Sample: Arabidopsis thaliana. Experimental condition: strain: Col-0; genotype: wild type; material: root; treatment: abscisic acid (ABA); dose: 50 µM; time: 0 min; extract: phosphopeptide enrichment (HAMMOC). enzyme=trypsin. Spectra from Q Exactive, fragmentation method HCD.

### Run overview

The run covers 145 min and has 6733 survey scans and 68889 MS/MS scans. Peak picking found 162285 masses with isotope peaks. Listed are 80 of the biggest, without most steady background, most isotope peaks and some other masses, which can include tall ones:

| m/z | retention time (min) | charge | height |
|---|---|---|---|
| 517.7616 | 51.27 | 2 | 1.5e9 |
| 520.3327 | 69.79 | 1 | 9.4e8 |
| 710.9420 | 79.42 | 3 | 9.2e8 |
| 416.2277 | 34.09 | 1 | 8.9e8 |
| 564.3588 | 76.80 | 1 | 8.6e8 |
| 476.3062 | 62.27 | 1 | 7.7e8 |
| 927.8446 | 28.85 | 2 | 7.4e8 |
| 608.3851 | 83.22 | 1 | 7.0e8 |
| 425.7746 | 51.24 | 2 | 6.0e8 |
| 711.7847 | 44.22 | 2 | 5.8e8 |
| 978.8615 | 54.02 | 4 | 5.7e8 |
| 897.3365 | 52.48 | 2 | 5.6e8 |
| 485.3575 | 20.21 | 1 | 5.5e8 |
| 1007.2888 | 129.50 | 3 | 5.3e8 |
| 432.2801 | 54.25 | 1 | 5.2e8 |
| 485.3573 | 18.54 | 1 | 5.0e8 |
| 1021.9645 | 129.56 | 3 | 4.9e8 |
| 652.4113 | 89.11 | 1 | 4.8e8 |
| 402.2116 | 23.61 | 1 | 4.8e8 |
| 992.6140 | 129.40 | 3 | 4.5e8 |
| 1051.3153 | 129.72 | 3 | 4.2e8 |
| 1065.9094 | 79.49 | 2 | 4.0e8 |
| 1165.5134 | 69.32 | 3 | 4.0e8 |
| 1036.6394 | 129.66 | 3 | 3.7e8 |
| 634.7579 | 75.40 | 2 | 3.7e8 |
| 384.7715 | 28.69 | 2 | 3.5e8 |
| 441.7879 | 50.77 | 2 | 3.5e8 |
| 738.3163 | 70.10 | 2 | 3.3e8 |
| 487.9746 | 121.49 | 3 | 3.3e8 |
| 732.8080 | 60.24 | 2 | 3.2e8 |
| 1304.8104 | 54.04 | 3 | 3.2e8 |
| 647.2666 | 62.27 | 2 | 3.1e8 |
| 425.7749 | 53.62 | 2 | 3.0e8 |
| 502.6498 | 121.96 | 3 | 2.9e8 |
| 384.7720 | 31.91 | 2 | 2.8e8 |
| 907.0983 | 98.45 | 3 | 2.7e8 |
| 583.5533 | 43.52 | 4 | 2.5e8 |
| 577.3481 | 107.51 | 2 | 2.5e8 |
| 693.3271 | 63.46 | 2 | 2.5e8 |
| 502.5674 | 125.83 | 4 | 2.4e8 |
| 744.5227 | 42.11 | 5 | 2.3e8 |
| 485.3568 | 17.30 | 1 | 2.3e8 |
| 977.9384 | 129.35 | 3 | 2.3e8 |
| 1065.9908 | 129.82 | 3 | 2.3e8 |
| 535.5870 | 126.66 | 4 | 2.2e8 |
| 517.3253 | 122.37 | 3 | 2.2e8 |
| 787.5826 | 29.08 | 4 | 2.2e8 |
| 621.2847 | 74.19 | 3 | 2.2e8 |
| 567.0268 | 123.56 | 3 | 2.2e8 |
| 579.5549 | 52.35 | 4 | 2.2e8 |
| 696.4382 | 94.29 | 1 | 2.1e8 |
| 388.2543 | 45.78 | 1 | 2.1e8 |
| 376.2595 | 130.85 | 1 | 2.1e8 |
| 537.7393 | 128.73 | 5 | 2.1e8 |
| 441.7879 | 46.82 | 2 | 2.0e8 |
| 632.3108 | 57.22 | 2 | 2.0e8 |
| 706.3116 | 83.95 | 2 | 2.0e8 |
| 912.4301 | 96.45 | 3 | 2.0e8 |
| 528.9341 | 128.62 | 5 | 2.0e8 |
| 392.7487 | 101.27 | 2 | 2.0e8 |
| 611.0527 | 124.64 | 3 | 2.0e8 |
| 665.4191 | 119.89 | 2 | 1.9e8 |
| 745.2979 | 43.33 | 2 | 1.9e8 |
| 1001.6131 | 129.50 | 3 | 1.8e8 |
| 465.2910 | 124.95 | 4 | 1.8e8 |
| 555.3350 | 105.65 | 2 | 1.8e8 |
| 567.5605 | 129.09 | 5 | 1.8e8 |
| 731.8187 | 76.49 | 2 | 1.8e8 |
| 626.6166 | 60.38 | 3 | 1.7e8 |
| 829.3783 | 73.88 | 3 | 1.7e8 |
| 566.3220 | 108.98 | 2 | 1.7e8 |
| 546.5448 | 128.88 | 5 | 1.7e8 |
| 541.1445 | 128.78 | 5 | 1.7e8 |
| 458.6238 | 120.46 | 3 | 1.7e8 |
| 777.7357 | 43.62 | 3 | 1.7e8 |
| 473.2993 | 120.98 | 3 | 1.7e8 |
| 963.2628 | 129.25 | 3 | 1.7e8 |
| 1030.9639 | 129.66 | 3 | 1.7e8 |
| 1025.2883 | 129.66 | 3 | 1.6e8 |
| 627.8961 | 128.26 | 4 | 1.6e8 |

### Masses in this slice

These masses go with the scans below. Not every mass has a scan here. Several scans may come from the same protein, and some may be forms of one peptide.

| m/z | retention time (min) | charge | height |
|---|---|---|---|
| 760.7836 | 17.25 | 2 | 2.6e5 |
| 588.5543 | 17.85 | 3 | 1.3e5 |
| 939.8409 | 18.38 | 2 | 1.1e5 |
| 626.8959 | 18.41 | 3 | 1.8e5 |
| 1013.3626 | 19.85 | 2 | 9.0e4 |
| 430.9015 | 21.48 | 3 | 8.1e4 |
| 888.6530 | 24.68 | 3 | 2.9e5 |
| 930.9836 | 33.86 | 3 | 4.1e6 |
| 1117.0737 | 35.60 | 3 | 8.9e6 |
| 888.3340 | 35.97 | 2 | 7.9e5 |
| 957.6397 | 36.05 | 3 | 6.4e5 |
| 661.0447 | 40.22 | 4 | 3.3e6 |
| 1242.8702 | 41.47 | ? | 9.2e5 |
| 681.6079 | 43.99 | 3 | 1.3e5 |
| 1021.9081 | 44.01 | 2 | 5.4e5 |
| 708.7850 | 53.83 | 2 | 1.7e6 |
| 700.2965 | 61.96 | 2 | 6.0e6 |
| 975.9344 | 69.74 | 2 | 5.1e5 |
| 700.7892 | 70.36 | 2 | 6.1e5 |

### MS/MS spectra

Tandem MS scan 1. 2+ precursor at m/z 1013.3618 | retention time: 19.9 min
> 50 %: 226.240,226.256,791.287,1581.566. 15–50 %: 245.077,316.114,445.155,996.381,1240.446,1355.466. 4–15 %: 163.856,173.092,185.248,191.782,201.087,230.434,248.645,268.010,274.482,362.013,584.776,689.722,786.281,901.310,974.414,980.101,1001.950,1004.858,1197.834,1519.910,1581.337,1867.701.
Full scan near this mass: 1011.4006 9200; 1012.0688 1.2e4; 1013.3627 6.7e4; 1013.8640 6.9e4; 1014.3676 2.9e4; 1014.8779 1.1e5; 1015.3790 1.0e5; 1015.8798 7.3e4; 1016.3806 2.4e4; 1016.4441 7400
Proposed peptide: AEDEPEDDEGGDDSDSESK
Confidence in the match: very likely, 90%
From: Calreticulin-2 (CRT2, Q38858)
Peak assignments: {"996.38": "y10", "1240.45": "y12", "1355.47": "y13", "1581.57": "y15", "791.29": "y15 2+", "201.09": "b2", "316.11": "b3", "445.16": "b4", "786.28": "b7", "901.31": "b8", "173.09": "a2", "1004.86": "prec-NH3 2+", "245.08": "internal-ED"}

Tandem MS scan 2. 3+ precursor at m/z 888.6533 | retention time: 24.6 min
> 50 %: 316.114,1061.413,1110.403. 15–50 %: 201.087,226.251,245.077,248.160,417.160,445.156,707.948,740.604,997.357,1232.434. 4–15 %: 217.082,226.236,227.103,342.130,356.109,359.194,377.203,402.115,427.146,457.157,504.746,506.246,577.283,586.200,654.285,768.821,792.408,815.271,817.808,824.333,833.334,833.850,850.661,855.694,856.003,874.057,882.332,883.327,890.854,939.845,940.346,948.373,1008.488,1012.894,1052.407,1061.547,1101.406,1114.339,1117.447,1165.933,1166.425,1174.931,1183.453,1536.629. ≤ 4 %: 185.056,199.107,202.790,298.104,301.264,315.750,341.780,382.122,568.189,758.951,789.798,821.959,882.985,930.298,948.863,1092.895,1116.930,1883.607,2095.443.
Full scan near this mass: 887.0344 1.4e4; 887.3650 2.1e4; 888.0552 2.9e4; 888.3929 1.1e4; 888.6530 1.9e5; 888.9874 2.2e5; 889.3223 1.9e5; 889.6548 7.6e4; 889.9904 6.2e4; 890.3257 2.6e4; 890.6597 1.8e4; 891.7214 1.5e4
Compared with scan 1, the neutral mass is about 638.23 Da heavier. Recurring here: that scan's b2, b3 and b4. Shifted by that mass, divided by the ion's charge: scan 1's y15 2+ to 1110.40 (y20 2+ here).
Proposed peptide: AEDEPEDDEGGDDS(+79.97)DSESKAEETK
Confidence in the match: near certain, 99%
From: Calreticulin-2 (CRT2, Q38858)
Peak assignments: {"248.16": "y2", "377.20": "y3", "506.25": "y4", "577.28": "y5", "792.41": "y7", "1008.49": "y9", "504.75": "y9 2+", "817.81": "y15 2+", "882.33": "y16 2+", "939.85": "y17 2+", "997.36": "y18 2+", "1110.40": "y20 2+", "1174.93": "y21 2+", "1232.43": "y22 2+", "821.96": "y22 3+", "201.09": "b2", "316.11": "b3", "445.16": "b4", "359.19": "y3-H2O", "654.29": "y12-H3PO4 2+", "1536.63": "y15-H3PO4", "768.82": "y15-H3PO4 2+", "833.33": "y16-H3PO4 2+", "890.85": "y17-H3PO4 2+", "948.37": "y18-H3PO4 2+", "1012.89": "y19-H3PO4 2+", "1061.41": "y20-H3PO4 2+", "1101.41": "y20-H2O 2+", "1183.45": "y22-H3PO4 2+", "298.10": "b3-H2O", "427.15": "b4-H2O", "417.16": "a4", "856.00": "prec-H3PO4 3+", "882.99": "prec-NH3 3+", "199.11": "internal-EP-CO", "217.08": "internal-SE", "227.10": "internal-EP", "245.08": "internal-ED", "342.13": "internal-DEP", "457.16": "internal-PEDD", "586.20": "internal-PEDDE", "883.33": "prec-NH3 3+ isotope", "940.35": "y17 2+ isotope"}

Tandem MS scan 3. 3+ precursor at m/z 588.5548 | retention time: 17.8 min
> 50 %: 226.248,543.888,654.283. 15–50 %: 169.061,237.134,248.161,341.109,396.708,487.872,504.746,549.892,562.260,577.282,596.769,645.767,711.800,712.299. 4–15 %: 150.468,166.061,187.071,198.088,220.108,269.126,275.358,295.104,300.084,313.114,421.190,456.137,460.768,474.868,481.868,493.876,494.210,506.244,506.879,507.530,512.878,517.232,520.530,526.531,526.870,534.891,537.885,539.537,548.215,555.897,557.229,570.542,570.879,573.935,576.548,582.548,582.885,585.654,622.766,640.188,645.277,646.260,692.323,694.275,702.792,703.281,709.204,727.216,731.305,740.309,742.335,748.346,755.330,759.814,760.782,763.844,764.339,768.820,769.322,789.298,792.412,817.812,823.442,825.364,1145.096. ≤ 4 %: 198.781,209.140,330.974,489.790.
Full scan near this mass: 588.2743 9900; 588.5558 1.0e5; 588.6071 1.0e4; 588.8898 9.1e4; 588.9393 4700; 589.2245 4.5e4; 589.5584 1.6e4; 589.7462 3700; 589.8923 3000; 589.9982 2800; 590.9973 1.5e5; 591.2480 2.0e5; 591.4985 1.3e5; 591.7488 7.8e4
Relative to scan 2, the neutral mass is about 900.30 Da lighter. Recurring here: that scan's y2, y4, y5, y7, y9 2+ and y15 2+.
Proposed peptide: EGGDDS(+79.97)DSESKAEETK
Confidence in the match: near certain, 99%
From: Calreticulin-2 (CRT2, Q38858)
Peak assignments: {"248.16": "y2", "506.24": "y4", "577.28": "y5", "792.41": "y7", "396.71": "y7 2+", "504.75": "y9 2+", "562.26": "y10 2+", "645.77": "y11 2+", "703.28": "y12 2+", "760.78": "y13 2+", "507.53": "y13 3+", "789.30": "y14 2+", "526.53": "y14 3+", "817.81": "y15 2+", "187.07": "b2", "596.77": "y11-H3PO4 2+", "654.28": "y12-H3PO4 2+", "694.28": "y12-H2O 2+", "711.80": "y13-H3PO4 2+", "740.31": "y14-H3PO4 2+", "768.82": "y15-H3PO4 2+", "169.06": "b2-H2O", "341.11": "b4-H2O", "456.14": "b5-H2O", "555.90": "prec-H3PO4 3+", "582.55": "prec-H2O 3+", "582.89": "prec-NH3 3+", "526.87": "y14 3+ isotope", "712.30": "y13-H3PO4 2+ isotope", "769.32": "y15-H3PO4 2+ isotope"}

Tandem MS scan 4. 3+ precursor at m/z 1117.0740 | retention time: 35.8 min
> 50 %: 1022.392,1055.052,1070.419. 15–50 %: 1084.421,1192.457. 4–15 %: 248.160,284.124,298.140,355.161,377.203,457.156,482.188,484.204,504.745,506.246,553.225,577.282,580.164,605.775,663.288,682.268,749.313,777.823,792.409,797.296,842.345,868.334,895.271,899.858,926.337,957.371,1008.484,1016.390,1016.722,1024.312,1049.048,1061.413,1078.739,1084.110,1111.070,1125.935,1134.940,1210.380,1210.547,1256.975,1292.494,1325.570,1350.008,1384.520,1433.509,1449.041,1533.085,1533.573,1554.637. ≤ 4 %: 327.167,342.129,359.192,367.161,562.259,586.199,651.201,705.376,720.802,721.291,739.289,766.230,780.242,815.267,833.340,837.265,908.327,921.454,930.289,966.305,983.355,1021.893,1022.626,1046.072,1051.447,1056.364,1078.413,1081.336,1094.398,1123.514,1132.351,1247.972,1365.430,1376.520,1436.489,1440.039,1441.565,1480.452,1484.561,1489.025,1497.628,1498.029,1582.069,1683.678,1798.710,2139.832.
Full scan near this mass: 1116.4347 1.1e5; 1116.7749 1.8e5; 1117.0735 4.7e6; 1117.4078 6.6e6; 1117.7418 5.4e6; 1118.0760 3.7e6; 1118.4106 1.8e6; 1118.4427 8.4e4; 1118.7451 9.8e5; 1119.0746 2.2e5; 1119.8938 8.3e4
Compared with scan 2, this peptide measures about 685.26 Da heavier. Recurring here: scan 2's y2, y3, y4, y5, y7, y9 and y9 2+.
Proposed peptide: DAPAES(+79.97)DAEDEPEDDEGGDDSDSESKAEETK
Confidence in the match: near certain, 99%
From: Calreticulin-2 (CRT2, Q38858)
Peak assignments: {"248.16": "y2", "377.20": "y3", "506.25": "y4", "577.28": "y5", "705.38": "y6", "792.41": "y7", "921.45": "y8", "1008.48": "y9", "504.75": "y9 2+", "1123.51": "y10", "562.26": "y10 2+", "1210.55": "y11", "605.78": "y11 2+", "1325.57": "y12", "663.29": "y12 2+", "720.80": "y13 2+", "1497.63": "y14", "749.31": "y14 2+", "1554.64": "y15", "777.82": "y15 2+", "1683.68": "y16", "842.35": "y16 2+", "1798.71": "y17", "899.86": "y17 2+", "957.37": "y18 2+", "1021.89": "y19 2+", "2139.83": "y20", "1070.42": "y20 2+", "1134.94": "y21 2+", "1192.46": "y22 2+", "1256.98": "y23 2+", "1292.49": "y24 2+", "1350.01": "y25 2+", "1433.51": "y26 2+", "1498.03": "y27 2+", "1582.07": "y29 2+", "1055.05": "y29 3+", "284.12": "b3", "355.16": "b4", "484.20": "b5", "651.20": "b6", "766.23": "b7", "837.27": "b8", "966.31": "b9", "1081.34": "b10", "1210.38": "b11", "359.19": "y3-H2O", "833.34": "y16-H2O 2+", "1061.41": "y20-H2O 2+", "1125.94": "y21-H2O 2+", "1247.97": "y23-H2O 2+", "1384.52": "y26-H3PO4 2+", "1449.04": "y27-H3PO4 2+", "1489.03": "y27-H2O 2+", "1484.56": "y28-H3PO4 2+", "1533.09": "y29-H3PO4 2+", "553.23": "b6-H3PO4", "739.29": "b8-H3PO4", "868.33": "b9-H3PO4", "983.36": "b10-H3PO4", "327.17": "a4", "1084.42": "prec-H3PO4 3+", "1111.07": "prec-H2O 3+", "298.14": "internal-PAE", "342.13": "internal-DEP", "457.16": "internal-PEDD", "580.16": "internal-PAES(+79.97)D", "586.20": "internal-PEDDE"}

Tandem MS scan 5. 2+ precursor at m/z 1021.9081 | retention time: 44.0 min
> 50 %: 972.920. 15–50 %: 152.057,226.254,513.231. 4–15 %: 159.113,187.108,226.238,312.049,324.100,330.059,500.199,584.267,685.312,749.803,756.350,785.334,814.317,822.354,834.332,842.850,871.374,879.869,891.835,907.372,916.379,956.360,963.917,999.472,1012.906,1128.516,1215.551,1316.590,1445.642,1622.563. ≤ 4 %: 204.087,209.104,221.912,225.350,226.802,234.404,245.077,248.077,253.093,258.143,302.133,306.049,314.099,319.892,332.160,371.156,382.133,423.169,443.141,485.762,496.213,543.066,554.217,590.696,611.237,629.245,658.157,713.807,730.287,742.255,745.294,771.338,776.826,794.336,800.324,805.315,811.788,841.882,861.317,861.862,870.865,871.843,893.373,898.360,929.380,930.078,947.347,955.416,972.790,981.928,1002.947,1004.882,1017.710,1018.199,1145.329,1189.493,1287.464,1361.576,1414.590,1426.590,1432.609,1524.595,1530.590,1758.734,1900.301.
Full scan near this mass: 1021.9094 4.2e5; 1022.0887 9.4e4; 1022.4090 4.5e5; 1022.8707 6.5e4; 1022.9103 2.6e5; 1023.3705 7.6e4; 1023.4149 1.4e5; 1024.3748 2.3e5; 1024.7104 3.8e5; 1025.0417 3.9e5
Proposed peptide: SVDS(+79.97)EETSEKDATAHDEL
Confidence in the match: near certain, 99%
From: Calreticulin-2 (CRT2, Q38858)
Peak assignments: {"513.23": "y4", "584.27": "y5", "685.31": "y6", "756.35": "y7", "871.37": "y8", "999.47": "y9", "1128.52": "y10", "1215.55": "y11", "1316.59": "y12", "1445.64": "y13", "187.11": "b2", "302.13": "b3", "1287.46": "b11", "730.29": "b13 2+", "1530.59": "b14", "834.33": "b15 2+", "891.84": "b16 2+", "956.36": "b17 2+", "822.35": "y15-H3PO4 2+", "1758.73": "y16-H3PO4", "879.87": "y16-H3PO4 2+", "371.16": "b4-H3PO4", "500.20": "b5-H3PO4", "629.25": "b6-H3PO4", "1189.49": "b11-H3PO4", "1361.58": "b13-H3PO4", "1432.61": "b14-H3PO4", "785.33": "b15-H3PO4 2+", "842.85": "b16-H3PO4 2+", "907.37": "b17-H3PO4 2+", "947.35": "b17-H2O 2+", "159.11": "a2", "972.92": "prec-H3PO4 2+", "1012.91": "prec-H2O 2+", "209.10": "internal-AH", "245.08": "internal-DE", "253.09": "internal-HD", "258.14": "internal-EK", "382.13": "internal-HDE"}

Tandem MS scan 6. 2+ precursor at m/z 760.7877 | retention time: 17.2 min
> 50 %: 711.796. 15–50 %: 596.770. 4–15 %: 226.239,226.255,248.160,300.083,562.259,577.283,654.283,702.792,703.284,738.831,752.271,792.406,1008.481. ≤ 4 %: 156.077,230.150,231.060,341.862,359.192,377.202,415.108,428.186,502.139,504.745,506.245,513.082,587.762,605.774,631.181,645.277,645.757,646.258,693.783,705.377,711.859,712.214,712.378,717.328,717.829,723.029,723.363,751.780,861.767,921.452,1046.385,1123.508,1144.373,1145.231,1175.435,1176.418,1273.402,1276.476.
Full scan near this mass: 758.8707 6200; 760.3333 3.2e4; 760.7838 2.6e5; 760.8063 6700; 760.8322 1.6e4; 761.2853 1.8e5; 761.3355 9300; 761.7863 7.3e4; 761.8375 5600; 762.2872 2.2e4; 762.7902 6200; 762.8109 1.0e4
Against scan 3, this peptide measures about 243.08 Da lighter. The peaks in common include that scan's y2, y4, y5, y7, y9 2+, y10 2+ and y11 2+.
Proposed peptide: DDS(+79.97)DSESKAEETK
Confidence in the match: near certain, 99%
From: Calreticulin-2 (CRT2, Q38858)
Peak assignments: {"248.16": "y2", "377.20": "y3", "506.25": "y4", "577.28": "y5", "705.38": "y6", "792.41": "y7", "921.45": "y8", "1008.48": "y9", "504.75": "y9 2+", "1123.51": "y10", "562.26": "y10 2+", "645.76": "y11 2+", "231.06": "b2", "513.08": "b4", "1144.37": "b10", "1273.40": "b11", "230.15": "y2-H2O", "359.19": "y3-H2O", "596.77": "y11-H3PO4 2+", "654.28": "y12-H3PO4 2+", "300.08": "b3-H3PO4", "415.11": "b4-H3PO4", "502.14": "b5-H3PO4", "631.18": "b6-H3PO4", "1046.39": "b10-H3PO4", "1175.44": "b11-H3PO4", "1276.48": "b12-H3PO4", "711.80": "prec-H3PO4 2+", "751.78": "prec-H2O 2+", "752.27": "prec-NH3 2+", "646.26": "y11 2+ isotope"}

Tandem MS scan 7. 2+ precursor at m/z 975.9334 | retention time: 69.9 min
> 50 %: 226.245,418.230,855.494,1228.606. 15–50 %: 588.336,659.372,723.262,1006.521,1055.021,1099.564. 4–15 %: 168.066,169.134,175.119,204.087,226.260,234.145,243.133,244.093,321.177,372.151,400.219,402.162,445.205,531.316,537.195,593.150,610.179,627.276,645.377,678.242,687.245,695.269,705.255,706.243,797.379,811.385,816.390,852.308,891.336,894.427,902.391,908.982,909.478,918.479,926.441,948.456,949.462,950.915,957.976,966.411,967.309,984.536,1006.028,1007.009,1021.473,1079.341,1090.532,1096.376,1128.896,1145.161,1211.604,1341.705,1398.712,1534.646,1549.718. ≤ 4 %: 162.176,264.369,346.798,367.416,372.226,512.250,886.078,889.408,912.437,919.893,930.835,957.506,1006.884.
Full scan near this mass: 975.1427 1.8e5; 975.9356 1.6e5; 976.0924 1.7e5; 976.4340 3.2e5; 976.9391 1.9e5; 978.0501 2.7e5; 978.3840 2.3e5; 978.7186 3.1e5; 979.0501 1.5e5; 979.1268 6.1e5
Proposed peptide: GTNEC(+47.98)GIEDEPVAGLPSSK
Confidence in the match: very likely, 90%
From: Cathepsin B-like protease 3 (CATHB3, Q94K85)
Peak assignments: {"234.15": "y2", "321.18": "y3", "418.23": "y4", "531.32": "y5", "588.34": "y6", "659.37": "y7", "855.49": "y9", "984.54": "y10", "1099.56": "y11", "1228.61": "y12", "1398.71": "y14", "1549.72": "y15", "402.16": "b4", "610.18": "b6", "723.26": "b7", "852.31": "b8", "1096.38": "b10", "400.22": "y4-H2O", "593.15": "b6-NH3", "705.26": "b7-H2O", "1079.34": "b10-NH3", "695.27": "a7", "243.13": "internal-IE", "244.09": "internal-NE"}

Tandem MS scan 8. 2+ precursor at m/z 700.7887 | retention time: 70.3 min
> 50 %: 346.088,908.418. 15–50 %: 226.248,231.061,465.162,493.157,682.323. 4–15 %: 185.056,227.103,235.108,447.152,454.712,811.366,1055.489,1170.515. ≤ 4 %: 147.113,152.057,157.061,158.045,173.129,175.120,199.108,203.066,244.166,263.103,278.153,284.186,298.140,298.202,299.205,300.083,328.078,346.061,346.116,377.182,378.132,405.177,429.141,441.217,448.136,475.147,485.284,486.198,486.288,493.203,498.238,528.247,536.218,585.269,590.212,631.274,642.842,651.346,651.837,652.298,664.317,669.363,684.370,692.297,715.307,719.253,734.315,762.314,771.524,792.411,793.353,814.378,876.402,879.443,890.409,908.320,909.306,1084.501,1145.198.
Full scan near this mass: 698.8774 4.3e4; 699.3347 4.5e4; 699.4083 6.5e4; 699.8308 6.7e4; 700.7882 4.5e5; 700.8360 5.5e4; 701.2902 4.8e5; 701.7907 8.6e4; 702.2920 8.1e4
Proposed peptide: N(+0.98)DDFPEPSGYMK
Confidence in the match: near certain, 98%
From: AT4G23670 protein (At4g23670, Q9SUR0)
Peak assignments: {"147.11": "y1", "278.15": "y2", "441.22": "y3", "498.24": "y4", "585.27": "y5", "682.32": "y6", "811.37": "y7", "908.42": "y8", "454.71": "y8 2+", "1055.49": "y9", "528.25": "y9 2+", "1170.52": "y10", "231.06": "b2", "346.09": "b3", "493.16": "b4", "590.21": "b5", "719.25": "b6", "664.32": "y6-H2O", "793.35": "y7-H2O", "890.41": "y8-H2O", "328.08": "b3-H2O", "475.15": "b4-H2O", "203.07": "a2", "465.16": "a4", "199.11": "internal-PE-CO", "227.10": "internal-PE", "235.11": "internal-DF-CO", "263.10": "internal-DF", "378.13": "internal-DDF", "405.18": "internal-PSGY", "536.22": "internal-PSGYM", "631.27": "internal-PEPSGY"}

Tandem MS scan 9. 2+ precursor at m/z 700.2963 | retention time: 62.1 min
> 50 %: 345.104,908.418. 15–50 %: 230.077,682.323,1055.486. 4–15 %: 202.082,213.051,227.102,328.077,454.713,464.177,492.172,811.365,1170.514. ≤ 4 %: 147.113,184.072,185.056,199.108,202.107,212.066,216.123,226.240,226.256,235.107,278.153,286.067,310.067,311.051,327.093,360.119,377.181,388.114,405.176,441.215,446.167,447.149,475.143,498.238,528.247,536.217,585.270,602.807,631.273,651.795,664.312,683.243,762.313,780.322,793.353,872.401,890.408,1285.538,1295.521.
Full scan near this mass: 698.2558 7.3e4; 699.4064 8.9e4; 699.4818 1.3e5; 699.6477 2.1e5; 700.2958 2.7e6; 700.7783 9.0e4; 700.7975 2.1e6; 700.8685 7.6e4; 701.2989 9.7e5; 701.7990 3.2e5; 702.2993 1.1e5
Against scan 8, this peptide measures about 0.98 Da lighter. Shared peaks include scan 8's y5, y6, y7, y8, y8 2+, y9, y9 2+ and y10. Moved by the same mass: scan 8's b2 to 230.08, b3 to 345.10, b4 to 492.17.
Proposed peptide: NDDFPEPSGYMK
Confidence in the match: near certain, 99%
From: AT4G23670 protein (At4g23670, Q9SUR0)
Peak assignments: {"147.11": "y1", "278.15": "y2", "441.22": "y3", "498.24": "y4", "585.27": "y5", "682.32": "y6", "811.37": "y7", "908.42": "y8", "454.71": "y8 2+", "1055.49": "y9", "528.25": "y9 2+", "1170.51": "y10", "1285.54": "y11", "230.08": "b2", "345.10": "b3", "492.17": "b4", "664.31": "y6-H2O", "793.35": "y7-H2O", "890.41": "y8-H2O", "212.07": "b2-H2O", "213.05": "b2-NH3", "327.09": "b3-H2O", "328.08": "b3-NH3", "475.14": "b4-NH3", "202.08": "a2", "464.18": "a4", "199.11": "internal-PE-CO", "227.10": "internal-PE", "405.18": "internal-PSGY", "536.22": "internal-PSGYM", "631.27": "internal-PEPSGY"}

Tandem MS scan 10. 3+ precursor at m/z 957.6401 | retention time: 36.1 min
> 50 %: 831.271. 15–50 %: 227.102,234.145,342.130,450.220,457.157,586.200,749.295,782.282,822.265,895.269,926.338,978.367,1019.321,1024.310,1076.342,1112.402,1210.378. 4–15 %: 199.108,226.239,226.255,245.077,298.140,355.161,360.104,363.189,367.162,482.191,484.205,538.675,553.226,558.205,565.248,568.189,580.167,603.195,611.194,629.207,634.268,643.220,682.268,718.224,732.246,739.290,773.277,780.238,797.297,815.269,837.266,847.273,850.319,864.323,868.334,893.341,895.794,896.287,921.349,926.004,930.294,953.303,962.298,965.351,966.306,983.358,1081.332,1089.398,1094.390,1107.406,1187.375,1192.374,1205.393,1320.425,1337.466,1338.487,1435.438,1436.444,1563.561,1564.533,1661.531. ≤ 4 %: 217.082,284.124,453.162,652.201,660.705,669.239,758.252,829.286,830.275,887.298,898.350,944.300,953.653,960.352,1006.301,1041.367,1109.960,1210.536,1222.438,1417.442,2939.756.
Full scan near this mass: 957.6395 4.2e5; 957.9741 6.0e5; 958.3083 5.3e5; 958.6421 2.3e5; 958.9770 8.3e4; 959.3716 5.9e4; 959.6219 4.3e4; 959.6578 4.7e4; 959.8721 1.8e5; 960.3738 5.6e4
Against scan 4, this peptide measures about 478.30 Da lighter. Shared peaks include that scan's b3, b4, b5, b8, b9, b10 and b11. Shifted by that mass, divided by the ion's charge: that scan's y11 to 732.25 (y6 here), y12 to 847.27 (y7 here), y14 to 1019.32 (y9 here), y15 to 1076.34 (y10 here), y15 2+ to 538.68 (y10 2+ here).
Proposed peptide: DAPAES(+79.97)DAEDEPEDDEGGDDS(+79.97)DSESK
Confidence in the match: near certain, 99%
From: Calreticulin-2 (CRT2, Q38858)
Peak assignments: {"234.15": "y2", "363.19": "y3", "450.22": "y4", "565.25": "y5", "732.25": "y6", "847.27": "y7", "962.30": "y8", "1019.32": "y9", "1076.34": "y10", "538.68": "y10 2+", "1205.39": "y11", "603.20": "y11 2+", "660.71": "y12 2+", "1435.44": "y13", "718.22": "y13 2+", "1661.53": "y15", "831.27": "y15 2+", "895.79": "y16 2+", "953.30": "y17 2+", "284.12": "b3", "355.16": "b4", "484.21": "b5", "837.27": "b8", "966.31": "b9", "1081.33": "b10", "1210.38": "b11", "634.27": "y6-H3PO4", "749.30": "y7-H3PO4", "864.32": "y8-H3PO4", "921.35": "y9-H3PO4", "978.37": "y10-H3PO4", "1107.41": "y11-H3PO4", "1187.38": "y11-H2O", "1222.44": "y12-H3PO4", "652.20": "y12-NH3 2+", "1337.47": "y13-H3PO4", "669.24": "y13-H3PO4 2+", "1563.56": "y15-H3PO4", "782.28": "y15-H3PO4 2+", "822.27": "y15-H2O 2+", "553.23": "b6-H3PO4", "739.29": "b8-H3PO4", "868.33": "b9-H3PO4", "983.36": "b10-H3PO4", "1112.40": "b11-H3PO4", "1192.37": "b11-H2O", "1338.49": "b13-H3PO4", "199.11": "internal-EP-CO", "217.08": "internal-SE", "227.10": "internal-EP", "245.08": "internal-ED", "298.14": "internal-PAE", "342.13": "internal-DEP", "360.10": "internal-EDD", "457.16": "internal-PEDD", "580.17": "internal-PAES(+79.97)D", "586.20": "internal-PEDDE", "643.22": "internal-PEDDEG", "1436.44": "y13 isotope"}

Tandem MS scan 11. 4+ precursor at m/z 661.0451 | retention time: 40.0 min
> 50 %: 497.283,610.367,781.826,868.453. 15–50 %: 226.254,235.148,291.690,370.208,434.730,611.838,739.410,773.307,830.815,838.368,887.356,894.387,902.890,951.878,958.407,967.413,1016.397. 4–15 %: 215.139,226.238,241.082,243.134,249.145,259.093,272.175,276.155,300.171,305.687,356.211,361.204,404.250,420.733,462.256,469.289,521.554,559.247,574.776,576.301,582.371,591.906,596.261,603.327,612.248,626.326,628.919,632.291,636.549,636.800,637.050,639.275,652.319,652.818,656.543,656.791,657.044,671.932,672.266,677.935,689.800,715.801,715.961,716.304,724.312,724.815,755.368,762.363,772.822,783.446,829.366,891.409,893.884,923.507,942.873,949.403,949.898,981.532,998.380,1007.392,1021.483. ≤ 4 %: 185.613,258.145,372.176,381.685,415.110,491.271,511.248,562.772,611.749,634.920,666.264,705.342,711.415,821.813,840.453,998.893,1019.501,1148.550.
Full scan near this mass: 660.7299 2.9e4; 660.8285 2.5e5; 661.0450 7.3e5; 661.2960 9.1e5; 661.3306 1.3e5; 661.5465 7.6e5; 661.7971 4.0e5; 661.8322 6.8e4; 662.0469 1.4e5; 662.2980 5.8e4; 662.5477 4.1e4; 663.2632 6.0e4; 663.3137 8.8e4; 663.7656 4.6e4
Proposed peptide: not identified

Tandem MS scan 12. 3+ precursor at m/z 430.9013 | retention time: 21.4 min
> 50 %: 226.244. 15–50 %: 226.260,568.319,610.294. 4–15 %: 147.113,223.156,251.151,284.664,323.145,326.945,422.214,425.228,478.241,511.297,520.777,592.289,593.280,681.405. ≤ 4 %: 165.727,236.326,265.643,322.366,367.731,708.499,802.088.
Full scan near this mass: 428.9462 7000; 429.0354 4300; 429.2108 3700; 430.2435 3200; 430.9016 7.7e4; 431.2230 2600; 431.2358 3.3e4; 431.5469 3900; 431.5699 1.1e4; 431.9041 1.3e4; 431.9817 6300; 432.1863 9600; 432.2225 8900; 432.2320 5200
Proposed peptide: HITGSNIGGHAVK
Confidence in the match: very likely, 90%
From: Cathepsin B-like protease 3 (CATHB3, Q94K85)
Peak assignments: {"147.11": "y1", "511.30": "y5", "568.32": "y6", "284.66": "y6 2+", "681.41": "y7", "520.78": "y11 2+", "251.15": "b2", "610.29": "b6", "478.24": "b5-H2O", "592.29": "b6-H2O", "223.16": "a2", "425.23": "prec-NH3 3+", "323.15": "internal-GGHA"}

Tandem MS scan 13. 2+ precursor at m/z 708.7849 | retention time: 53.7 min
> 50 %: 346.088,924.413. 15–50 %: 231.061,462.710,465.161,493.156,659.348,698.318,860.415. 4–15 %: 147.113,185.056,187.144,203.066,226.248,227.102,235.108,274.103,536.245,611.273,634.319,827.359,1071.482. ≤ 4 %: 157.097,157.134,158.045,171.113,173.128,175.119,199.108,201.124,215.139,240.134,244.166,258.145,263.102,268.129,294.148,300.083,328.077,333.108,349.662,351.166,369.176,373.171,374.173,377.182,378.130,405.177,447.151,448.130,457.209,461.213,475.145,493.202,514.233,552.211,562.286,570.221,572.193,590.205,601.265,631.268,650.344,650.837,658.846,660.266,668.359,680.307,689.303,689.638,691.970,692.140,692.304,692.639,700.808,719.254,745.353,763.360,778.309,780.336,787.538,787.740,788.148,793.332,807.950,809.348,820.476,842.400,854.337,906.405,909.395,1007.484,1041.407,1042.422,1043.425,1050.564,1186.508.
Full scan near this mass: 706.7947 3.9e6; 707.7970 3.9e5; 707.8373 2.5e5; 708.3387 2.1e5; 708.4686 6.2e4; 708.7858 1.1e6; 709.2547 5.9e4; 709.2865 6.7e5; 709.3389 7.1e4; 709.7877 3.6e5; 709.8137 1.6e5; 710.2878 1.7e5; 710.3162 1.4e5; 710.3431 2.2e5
Compared with scan 8, this peptide measures about 15.99 Da heavier. The peaks in common include scan 8's b2, b3, b4, b5, b6 and y1. Shifted by that mass: that scan's y2 to 294.15, y3 to 457.21, y4 to 514.23, y5 to 601.27, y6 to 698.32.
Proposed peptide: N(+0.98)DDFPEPSGYM(+15.99)K
Confidence in the match: near certain, 99%
From: AT4G23670 protein (At4g23670, Q9SUR0)
Peak assignments: {"147.11": "y1", "294.15": "y2", "457.21": "y3", "514.23": "y4", "601.27": "y5", "698.32": "y6", "349.66": "y6 2+", "827.36": "y7", "924.41": "y8", "462.71": "y8 2+", "1071.48": "y9", "536.25": "y9 2+", "1186.51": "y10", "231.06": "b2", "346.09": "b3", "493.16": "b4", "590.21": "b5", "719.25": "b6", "634.32": "y6-CH4SO", "680.31": "y6-H2O", "763.36": "y7-CH4SO", "809.35": "y7-H2O", "405.18": "y7-H2O 2+", "860.42": "y8-CH4SO", "906.41": "y8-H2O", "1007.48": "y9-CH4SO", "328.08": "b3-H2O", "475.15": "b4-H2O", "572.19": "b5-H2O", "203.07": "a2", "465.16": "a4", "199.11": "internal-PE-CO", "227.10": "internal-PE", "235.11": "internal-DF-CO", "263.10": "internal-DF", "374.17": "internal-FPE", "378.13": "internal-DDF", "552.21": "internal-PSGYM(+15.99)", "631.27": "internal-PEPSGY"}

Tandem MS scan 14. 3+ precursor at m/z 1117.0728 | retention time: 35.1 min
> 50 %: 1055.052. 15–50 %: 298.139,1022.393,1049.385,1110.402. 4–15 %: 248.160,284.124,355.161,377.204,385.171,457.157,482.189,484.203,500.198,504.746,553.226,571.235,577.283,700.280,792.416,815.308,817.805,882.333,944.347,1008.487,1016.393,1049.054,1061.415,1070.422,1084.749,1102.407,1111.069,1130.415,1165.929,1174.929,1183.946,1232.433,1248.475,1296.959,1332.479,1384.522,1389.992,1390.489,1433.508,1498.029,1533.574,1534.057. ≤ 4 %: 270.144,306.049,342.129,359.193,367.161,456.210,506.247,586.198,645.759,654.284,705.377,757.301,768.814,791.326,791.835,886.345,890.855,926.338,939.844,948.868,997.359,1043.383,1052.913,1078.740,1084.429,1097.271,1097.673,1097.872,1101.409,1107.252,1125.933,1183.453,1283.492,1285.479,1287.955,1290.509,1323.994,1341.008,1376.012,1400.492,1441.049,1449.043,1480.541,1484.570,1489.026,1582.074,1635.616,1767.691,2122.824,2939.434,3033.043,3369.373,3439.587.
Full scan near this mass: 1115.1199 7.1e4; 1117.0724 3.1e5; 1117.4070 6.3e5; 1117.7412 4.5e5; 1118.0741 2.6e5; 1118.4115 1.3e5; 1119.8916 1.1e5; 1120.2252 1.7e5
Same precursor as scan 4. A modification may sit on another residue here, which would move the fragments between the two sites. The peaks in common include scan 4's y6, y7, y9, y9 2+, y26 2+, y27 2+, y29 2+ and y29 3+.
Proposed peptide: DAPAESDAEDEPEDDEGGDDS(+79.97)DSESKAEETK
Confidence in the match: near certain, 99%
From: Calreticulin-2 (CRT2, Q38858)
Peak assignments: {"248.16": "y2", "377.20": "y3", "506.25": "y4", "577.28": "y5", "705.38": "y6", "792.42": "y7", "1008.49": "y9", "504.75": "y9 2+", "1290.51": "y11", "645.76": "y11 2+", "817.81": "y15 2+", "882.33": "y16 2+", "939.84": "y17 2+", "997.36": "y18 2+", "1110.40": "y20 2+", "1174.93": "y21 2+", "1232.43": "y22 2+", "1296.96": "y23 2+", "1332.48": "y24 2+", "1389.99": "y25 2+", "1433.51": "y26 2+", "1498.03": "y27 2+", "1582.07": "y29 2+", "1055.05": "y29 3+", "284.12": "b3", "355.16": "b4", "484.20": "b5", "571.24": "b6", "757.30": "b8", "886.35": "b9", "1130.42": "b11", "359.19": "y3-H2O", "654.28": "y12-H3PO4 2+", "768.81": "y15-H3PO4 2+", "890.86": "y17-H3PO4 2+", "1061.42": "y20-H3PO4 2+", "1101.41": "y20-H2O 2+", "1125.93": "y21-H3PO4 2+", "1165.93": "y21-H2O 2+", "1183.45": "y22-H3PO4 2+", "1287.96": "y23-H2O 2+", "1283.49": "y24-H3PO4 2+", "1341.01": "y25-H3PO4 2+", "1384.52": "y26-H3PO4 2+", "1449.04": "y27-H3PO4 2+", "1489.03": "y27-H2O 2+", "1484.57": "y28-H3PO4 2+", "553.23": "b6-H2O", "456.21": "a5", "1111.07": "prec-H2O 3+", "298.14": "internal-PAE", "342.13": "internal-DEP", "385.17": "internal-PAES", "457.16": "internal-PEDD", "500.20": "internal-PAESD", "586.20": "internal-PEDDE", "1183.95": "y22-H3PO4 2+ isotope", "1390.49": "y25 2+ isotope"}

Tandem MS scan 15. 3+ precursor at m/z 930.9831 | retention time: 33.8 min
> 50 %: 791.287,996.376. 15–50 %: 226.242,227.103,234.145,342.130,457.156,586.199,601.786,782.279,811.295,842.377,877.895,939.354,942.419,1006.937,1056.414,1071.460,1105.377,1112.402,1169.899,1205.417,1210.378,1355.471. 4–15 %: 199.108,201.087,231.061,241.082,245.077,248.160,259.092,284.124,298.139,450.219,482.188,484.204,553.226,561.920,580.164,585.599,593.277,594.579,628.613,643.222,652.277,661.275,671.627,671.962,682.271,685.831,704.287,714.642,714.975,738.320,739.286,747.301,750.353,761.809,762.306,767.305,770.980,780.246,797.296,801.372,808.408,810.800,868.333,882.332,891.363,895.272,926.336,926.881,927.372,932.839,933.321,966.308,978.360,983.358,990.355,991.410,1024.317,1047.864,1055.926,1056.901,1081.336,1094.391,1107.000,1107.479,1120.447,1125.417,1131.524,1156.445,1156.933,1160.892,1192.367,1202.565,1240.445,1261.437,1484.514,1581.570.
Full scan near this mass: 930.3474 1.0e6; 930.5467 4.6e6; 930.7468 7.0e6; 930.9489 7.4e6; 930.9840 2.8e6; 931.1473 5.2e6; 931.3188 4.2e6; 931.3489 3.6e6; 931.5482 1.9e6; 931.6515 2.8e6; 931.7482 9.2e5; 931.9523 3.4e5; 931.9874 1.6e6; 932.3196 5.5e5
Against scan 10, the neutral mass is about 79.97 Da lighter. Recurring here: that scan's b3, b5, b9, b10, b11, y2 and y4. Shifted by that mass: scan 10's y6 to 652.28, y7 to 767.31, y8 to 882.33, y9 to 939.35, y10 to 996.38.
Proposed peptide: DAPAES(+79.97)DAEDEPEDDEGGDDSDSESK
Confidence in the match: near certain, 99%
From: Calreticulin-2 (CRT2, Q38858)
Peak assignments: {"234.15": "y2", "450.22": "y4", "652.28": "y6", "767.31": "y7", "882.33": "y8", "939.35": "y9", "996.38": "y10", "1125.42": "y11", "1240.45": "y12", "1355.47": "y13", "1484.51": "y14", "1581.57": "y15", "791.29": "y15 2+", "284.12": "b3", "484.20": "b5", "966.31": "b9", "1081.34": "b10", "1210.38": "b11", "978.36": "y10-H2O", "782.28": "y15-H2O 2+", "1105.38": "y21-H3PO4 2+", "1169.90": "y22-H3PO4 2+", "1205.42": "y23-H3PO4 2+", "553.23": "b6-H3PO4", "739.29": "b8-H3PO4", "868.33": "b9-H3PO4", "983.36": "b10-H3PO4", "1112.40": "b11-H3PO4", "1192.37": "b11-H2O", "199.11": "internal-EP-CO", "201.09": "internal-AE", "227.10": "internal-EP", "231.06": "internal-DD", "245.08": "internal-ED", "298.14": "internal-PAE", "342.13": "internal-DEP", "457.16": "internal-PEDD", "580.16": "internal-PAES(+79.97)D", "586.20": "internal-PEDDE", "643.22": "internal-PEDDEG"}

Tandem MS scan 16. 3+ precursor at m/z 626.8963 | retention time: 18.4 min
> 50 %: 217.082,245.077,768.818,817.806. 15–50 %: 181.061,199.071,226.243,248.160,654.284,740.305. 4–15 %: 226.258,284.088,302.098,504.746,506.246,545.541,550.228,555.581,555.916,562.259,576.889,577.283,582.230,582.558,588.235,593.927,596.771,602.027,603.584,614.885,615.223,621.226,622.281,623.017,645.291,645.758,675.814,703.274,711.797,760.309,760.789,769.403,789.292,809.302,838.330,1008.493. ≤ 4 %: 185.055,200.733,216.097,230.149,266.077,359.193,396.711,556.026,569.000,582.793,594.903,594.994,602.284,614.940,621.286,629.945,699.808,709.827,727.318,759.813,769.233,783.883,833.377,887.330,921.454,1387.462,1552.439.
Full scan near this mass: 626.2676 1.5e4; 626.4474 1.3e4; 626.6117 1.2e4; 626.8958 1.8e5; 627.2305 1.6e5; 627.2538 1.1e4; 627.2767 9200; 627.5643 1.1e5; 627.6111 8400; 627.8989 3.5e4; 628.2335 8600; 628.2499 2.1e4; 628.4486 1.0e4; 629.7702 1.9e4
Against scan 3, the neutral mass is about 115.02 Da heavier. Recurring here: scan 3's y7 2+, y9 2+, y10 2+, y11 2+, y12 2+, y13 2+, y14 2+ and y15 2+. Shifted by that mass: scan 3's b2 to 302.10 (b3 here).
Proposed peptide: DEGGDDS(+79.97)DSESKAEETK
Confidence in the match: near certain, 99%
From: Calreticulin-2 (CRT2, Q38858)
Peak assignments: {"248.16": "y2", "506.25": "y4", "577.28": "y5", "396.71": "y7 2+", "921.45": "y8", "1008.49": "y9", "504.75": "y9 2+", "562.26": "y10 2+", "645.76": "y11 2+", "703.27": "y12 2+", "760.79": "y13 2+", "789.29": "y14 2+", "817.81": "y15 2+", "545.54": "y15 3+", "245.08": "b2", "302.10": "b3", "230.15": "y2-H2O", "359.19": "y3-H2O", "596.77": "y11-H3PO4 2+", "654.28": "y12-H3PO4 2+", "711.80": "y13-H3PO4 2+", "740.31": "y14-H3PO4 2+", "768.82": "y15-H3PO4 2+", "809.30": "y15-NH3 2+", "284.09": "b3-H2O", "217.08": "a2", "621.23": "prec-NH3 3+"}

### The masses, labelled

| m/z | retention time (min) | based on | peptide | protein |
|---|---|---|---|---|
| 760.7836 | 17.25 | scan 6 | DDS(+79.97)DSESKAEETK | CRT2 |
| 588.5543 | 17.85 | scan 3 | EGGDDS(+79.97)DSESKAEETK | CRT2 |
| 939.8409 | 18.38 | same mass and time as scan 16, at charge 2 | DEGGDDS(+79.97)DSESKAEETK | CRT2 |
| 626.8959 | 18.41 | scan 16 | DEGGDDS(+79.97)DSESKAEETK | CRT2 |
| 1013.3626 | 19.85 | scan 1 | AEDEPEDDEGGDDSDSESK | CRT2 |
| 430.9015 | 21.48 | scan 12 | HITGSNIGGHAVK | CATHB3 |
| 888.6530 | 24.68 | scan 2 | AEDEPEDDEGGDDS(+79.97)DSESKAEETK | CRT2 |
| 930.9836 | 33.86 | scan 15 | DAPAES(+79.97)DAEDEPEDDEGGDDSDSESK | CRT2 |
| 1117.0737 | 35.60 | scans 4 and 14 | DAPAES(+79.97)DAEDEPEDDEGGDDSDSESKAEETK | CRT2 |
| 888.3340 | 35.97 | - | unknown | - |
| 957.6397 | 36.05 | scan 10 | DAPAES(+79.97)DAEDEPEDDEGGDDS(+79.97)DSESK | CRT2 |
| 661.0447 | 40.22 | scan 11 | unknown | - |
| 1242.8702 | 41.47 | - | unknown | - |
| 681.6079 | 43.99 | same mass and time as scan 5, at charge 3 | SVDS(+79.97)EETSEKDATAHDEL | CRT2 |
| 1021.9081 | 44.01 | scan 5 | SVDS(+79.97)EETSEKDATAHDEL | CRT2 |
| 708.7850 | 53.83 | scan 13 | N(+0.98)DDFPEPSGYM(+15.99)K | AT4G23670 protein (Q9SUR0) |
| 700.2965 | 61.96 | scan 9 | NDDFPEPSGYMK | AT4G23670 protein (Q9SUR0) |
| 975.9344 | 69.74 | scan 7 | GTNEC(+47.98)GIEDEPVAGLPSSK | CATHB3 |
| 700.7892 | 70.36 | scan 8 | N(+0.98)DDFPEPSGYMK | AT4G23670 protein (Q9SUR0) |

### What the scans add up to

- Scans 1, 2, 3, 4, 5, 6, 10, 14, 15 and 16: 8 peptides of Calreticulin-2 (CRT2, Q38858). These scans cover residues 376-424 of its 424 residues.
- Scans 7 and 12: 2 peptides of Cathepsin B-like protease 3 (CATHB3, Q94K85). These scans cover residues 277-289 and 324-342 of its 359 residues.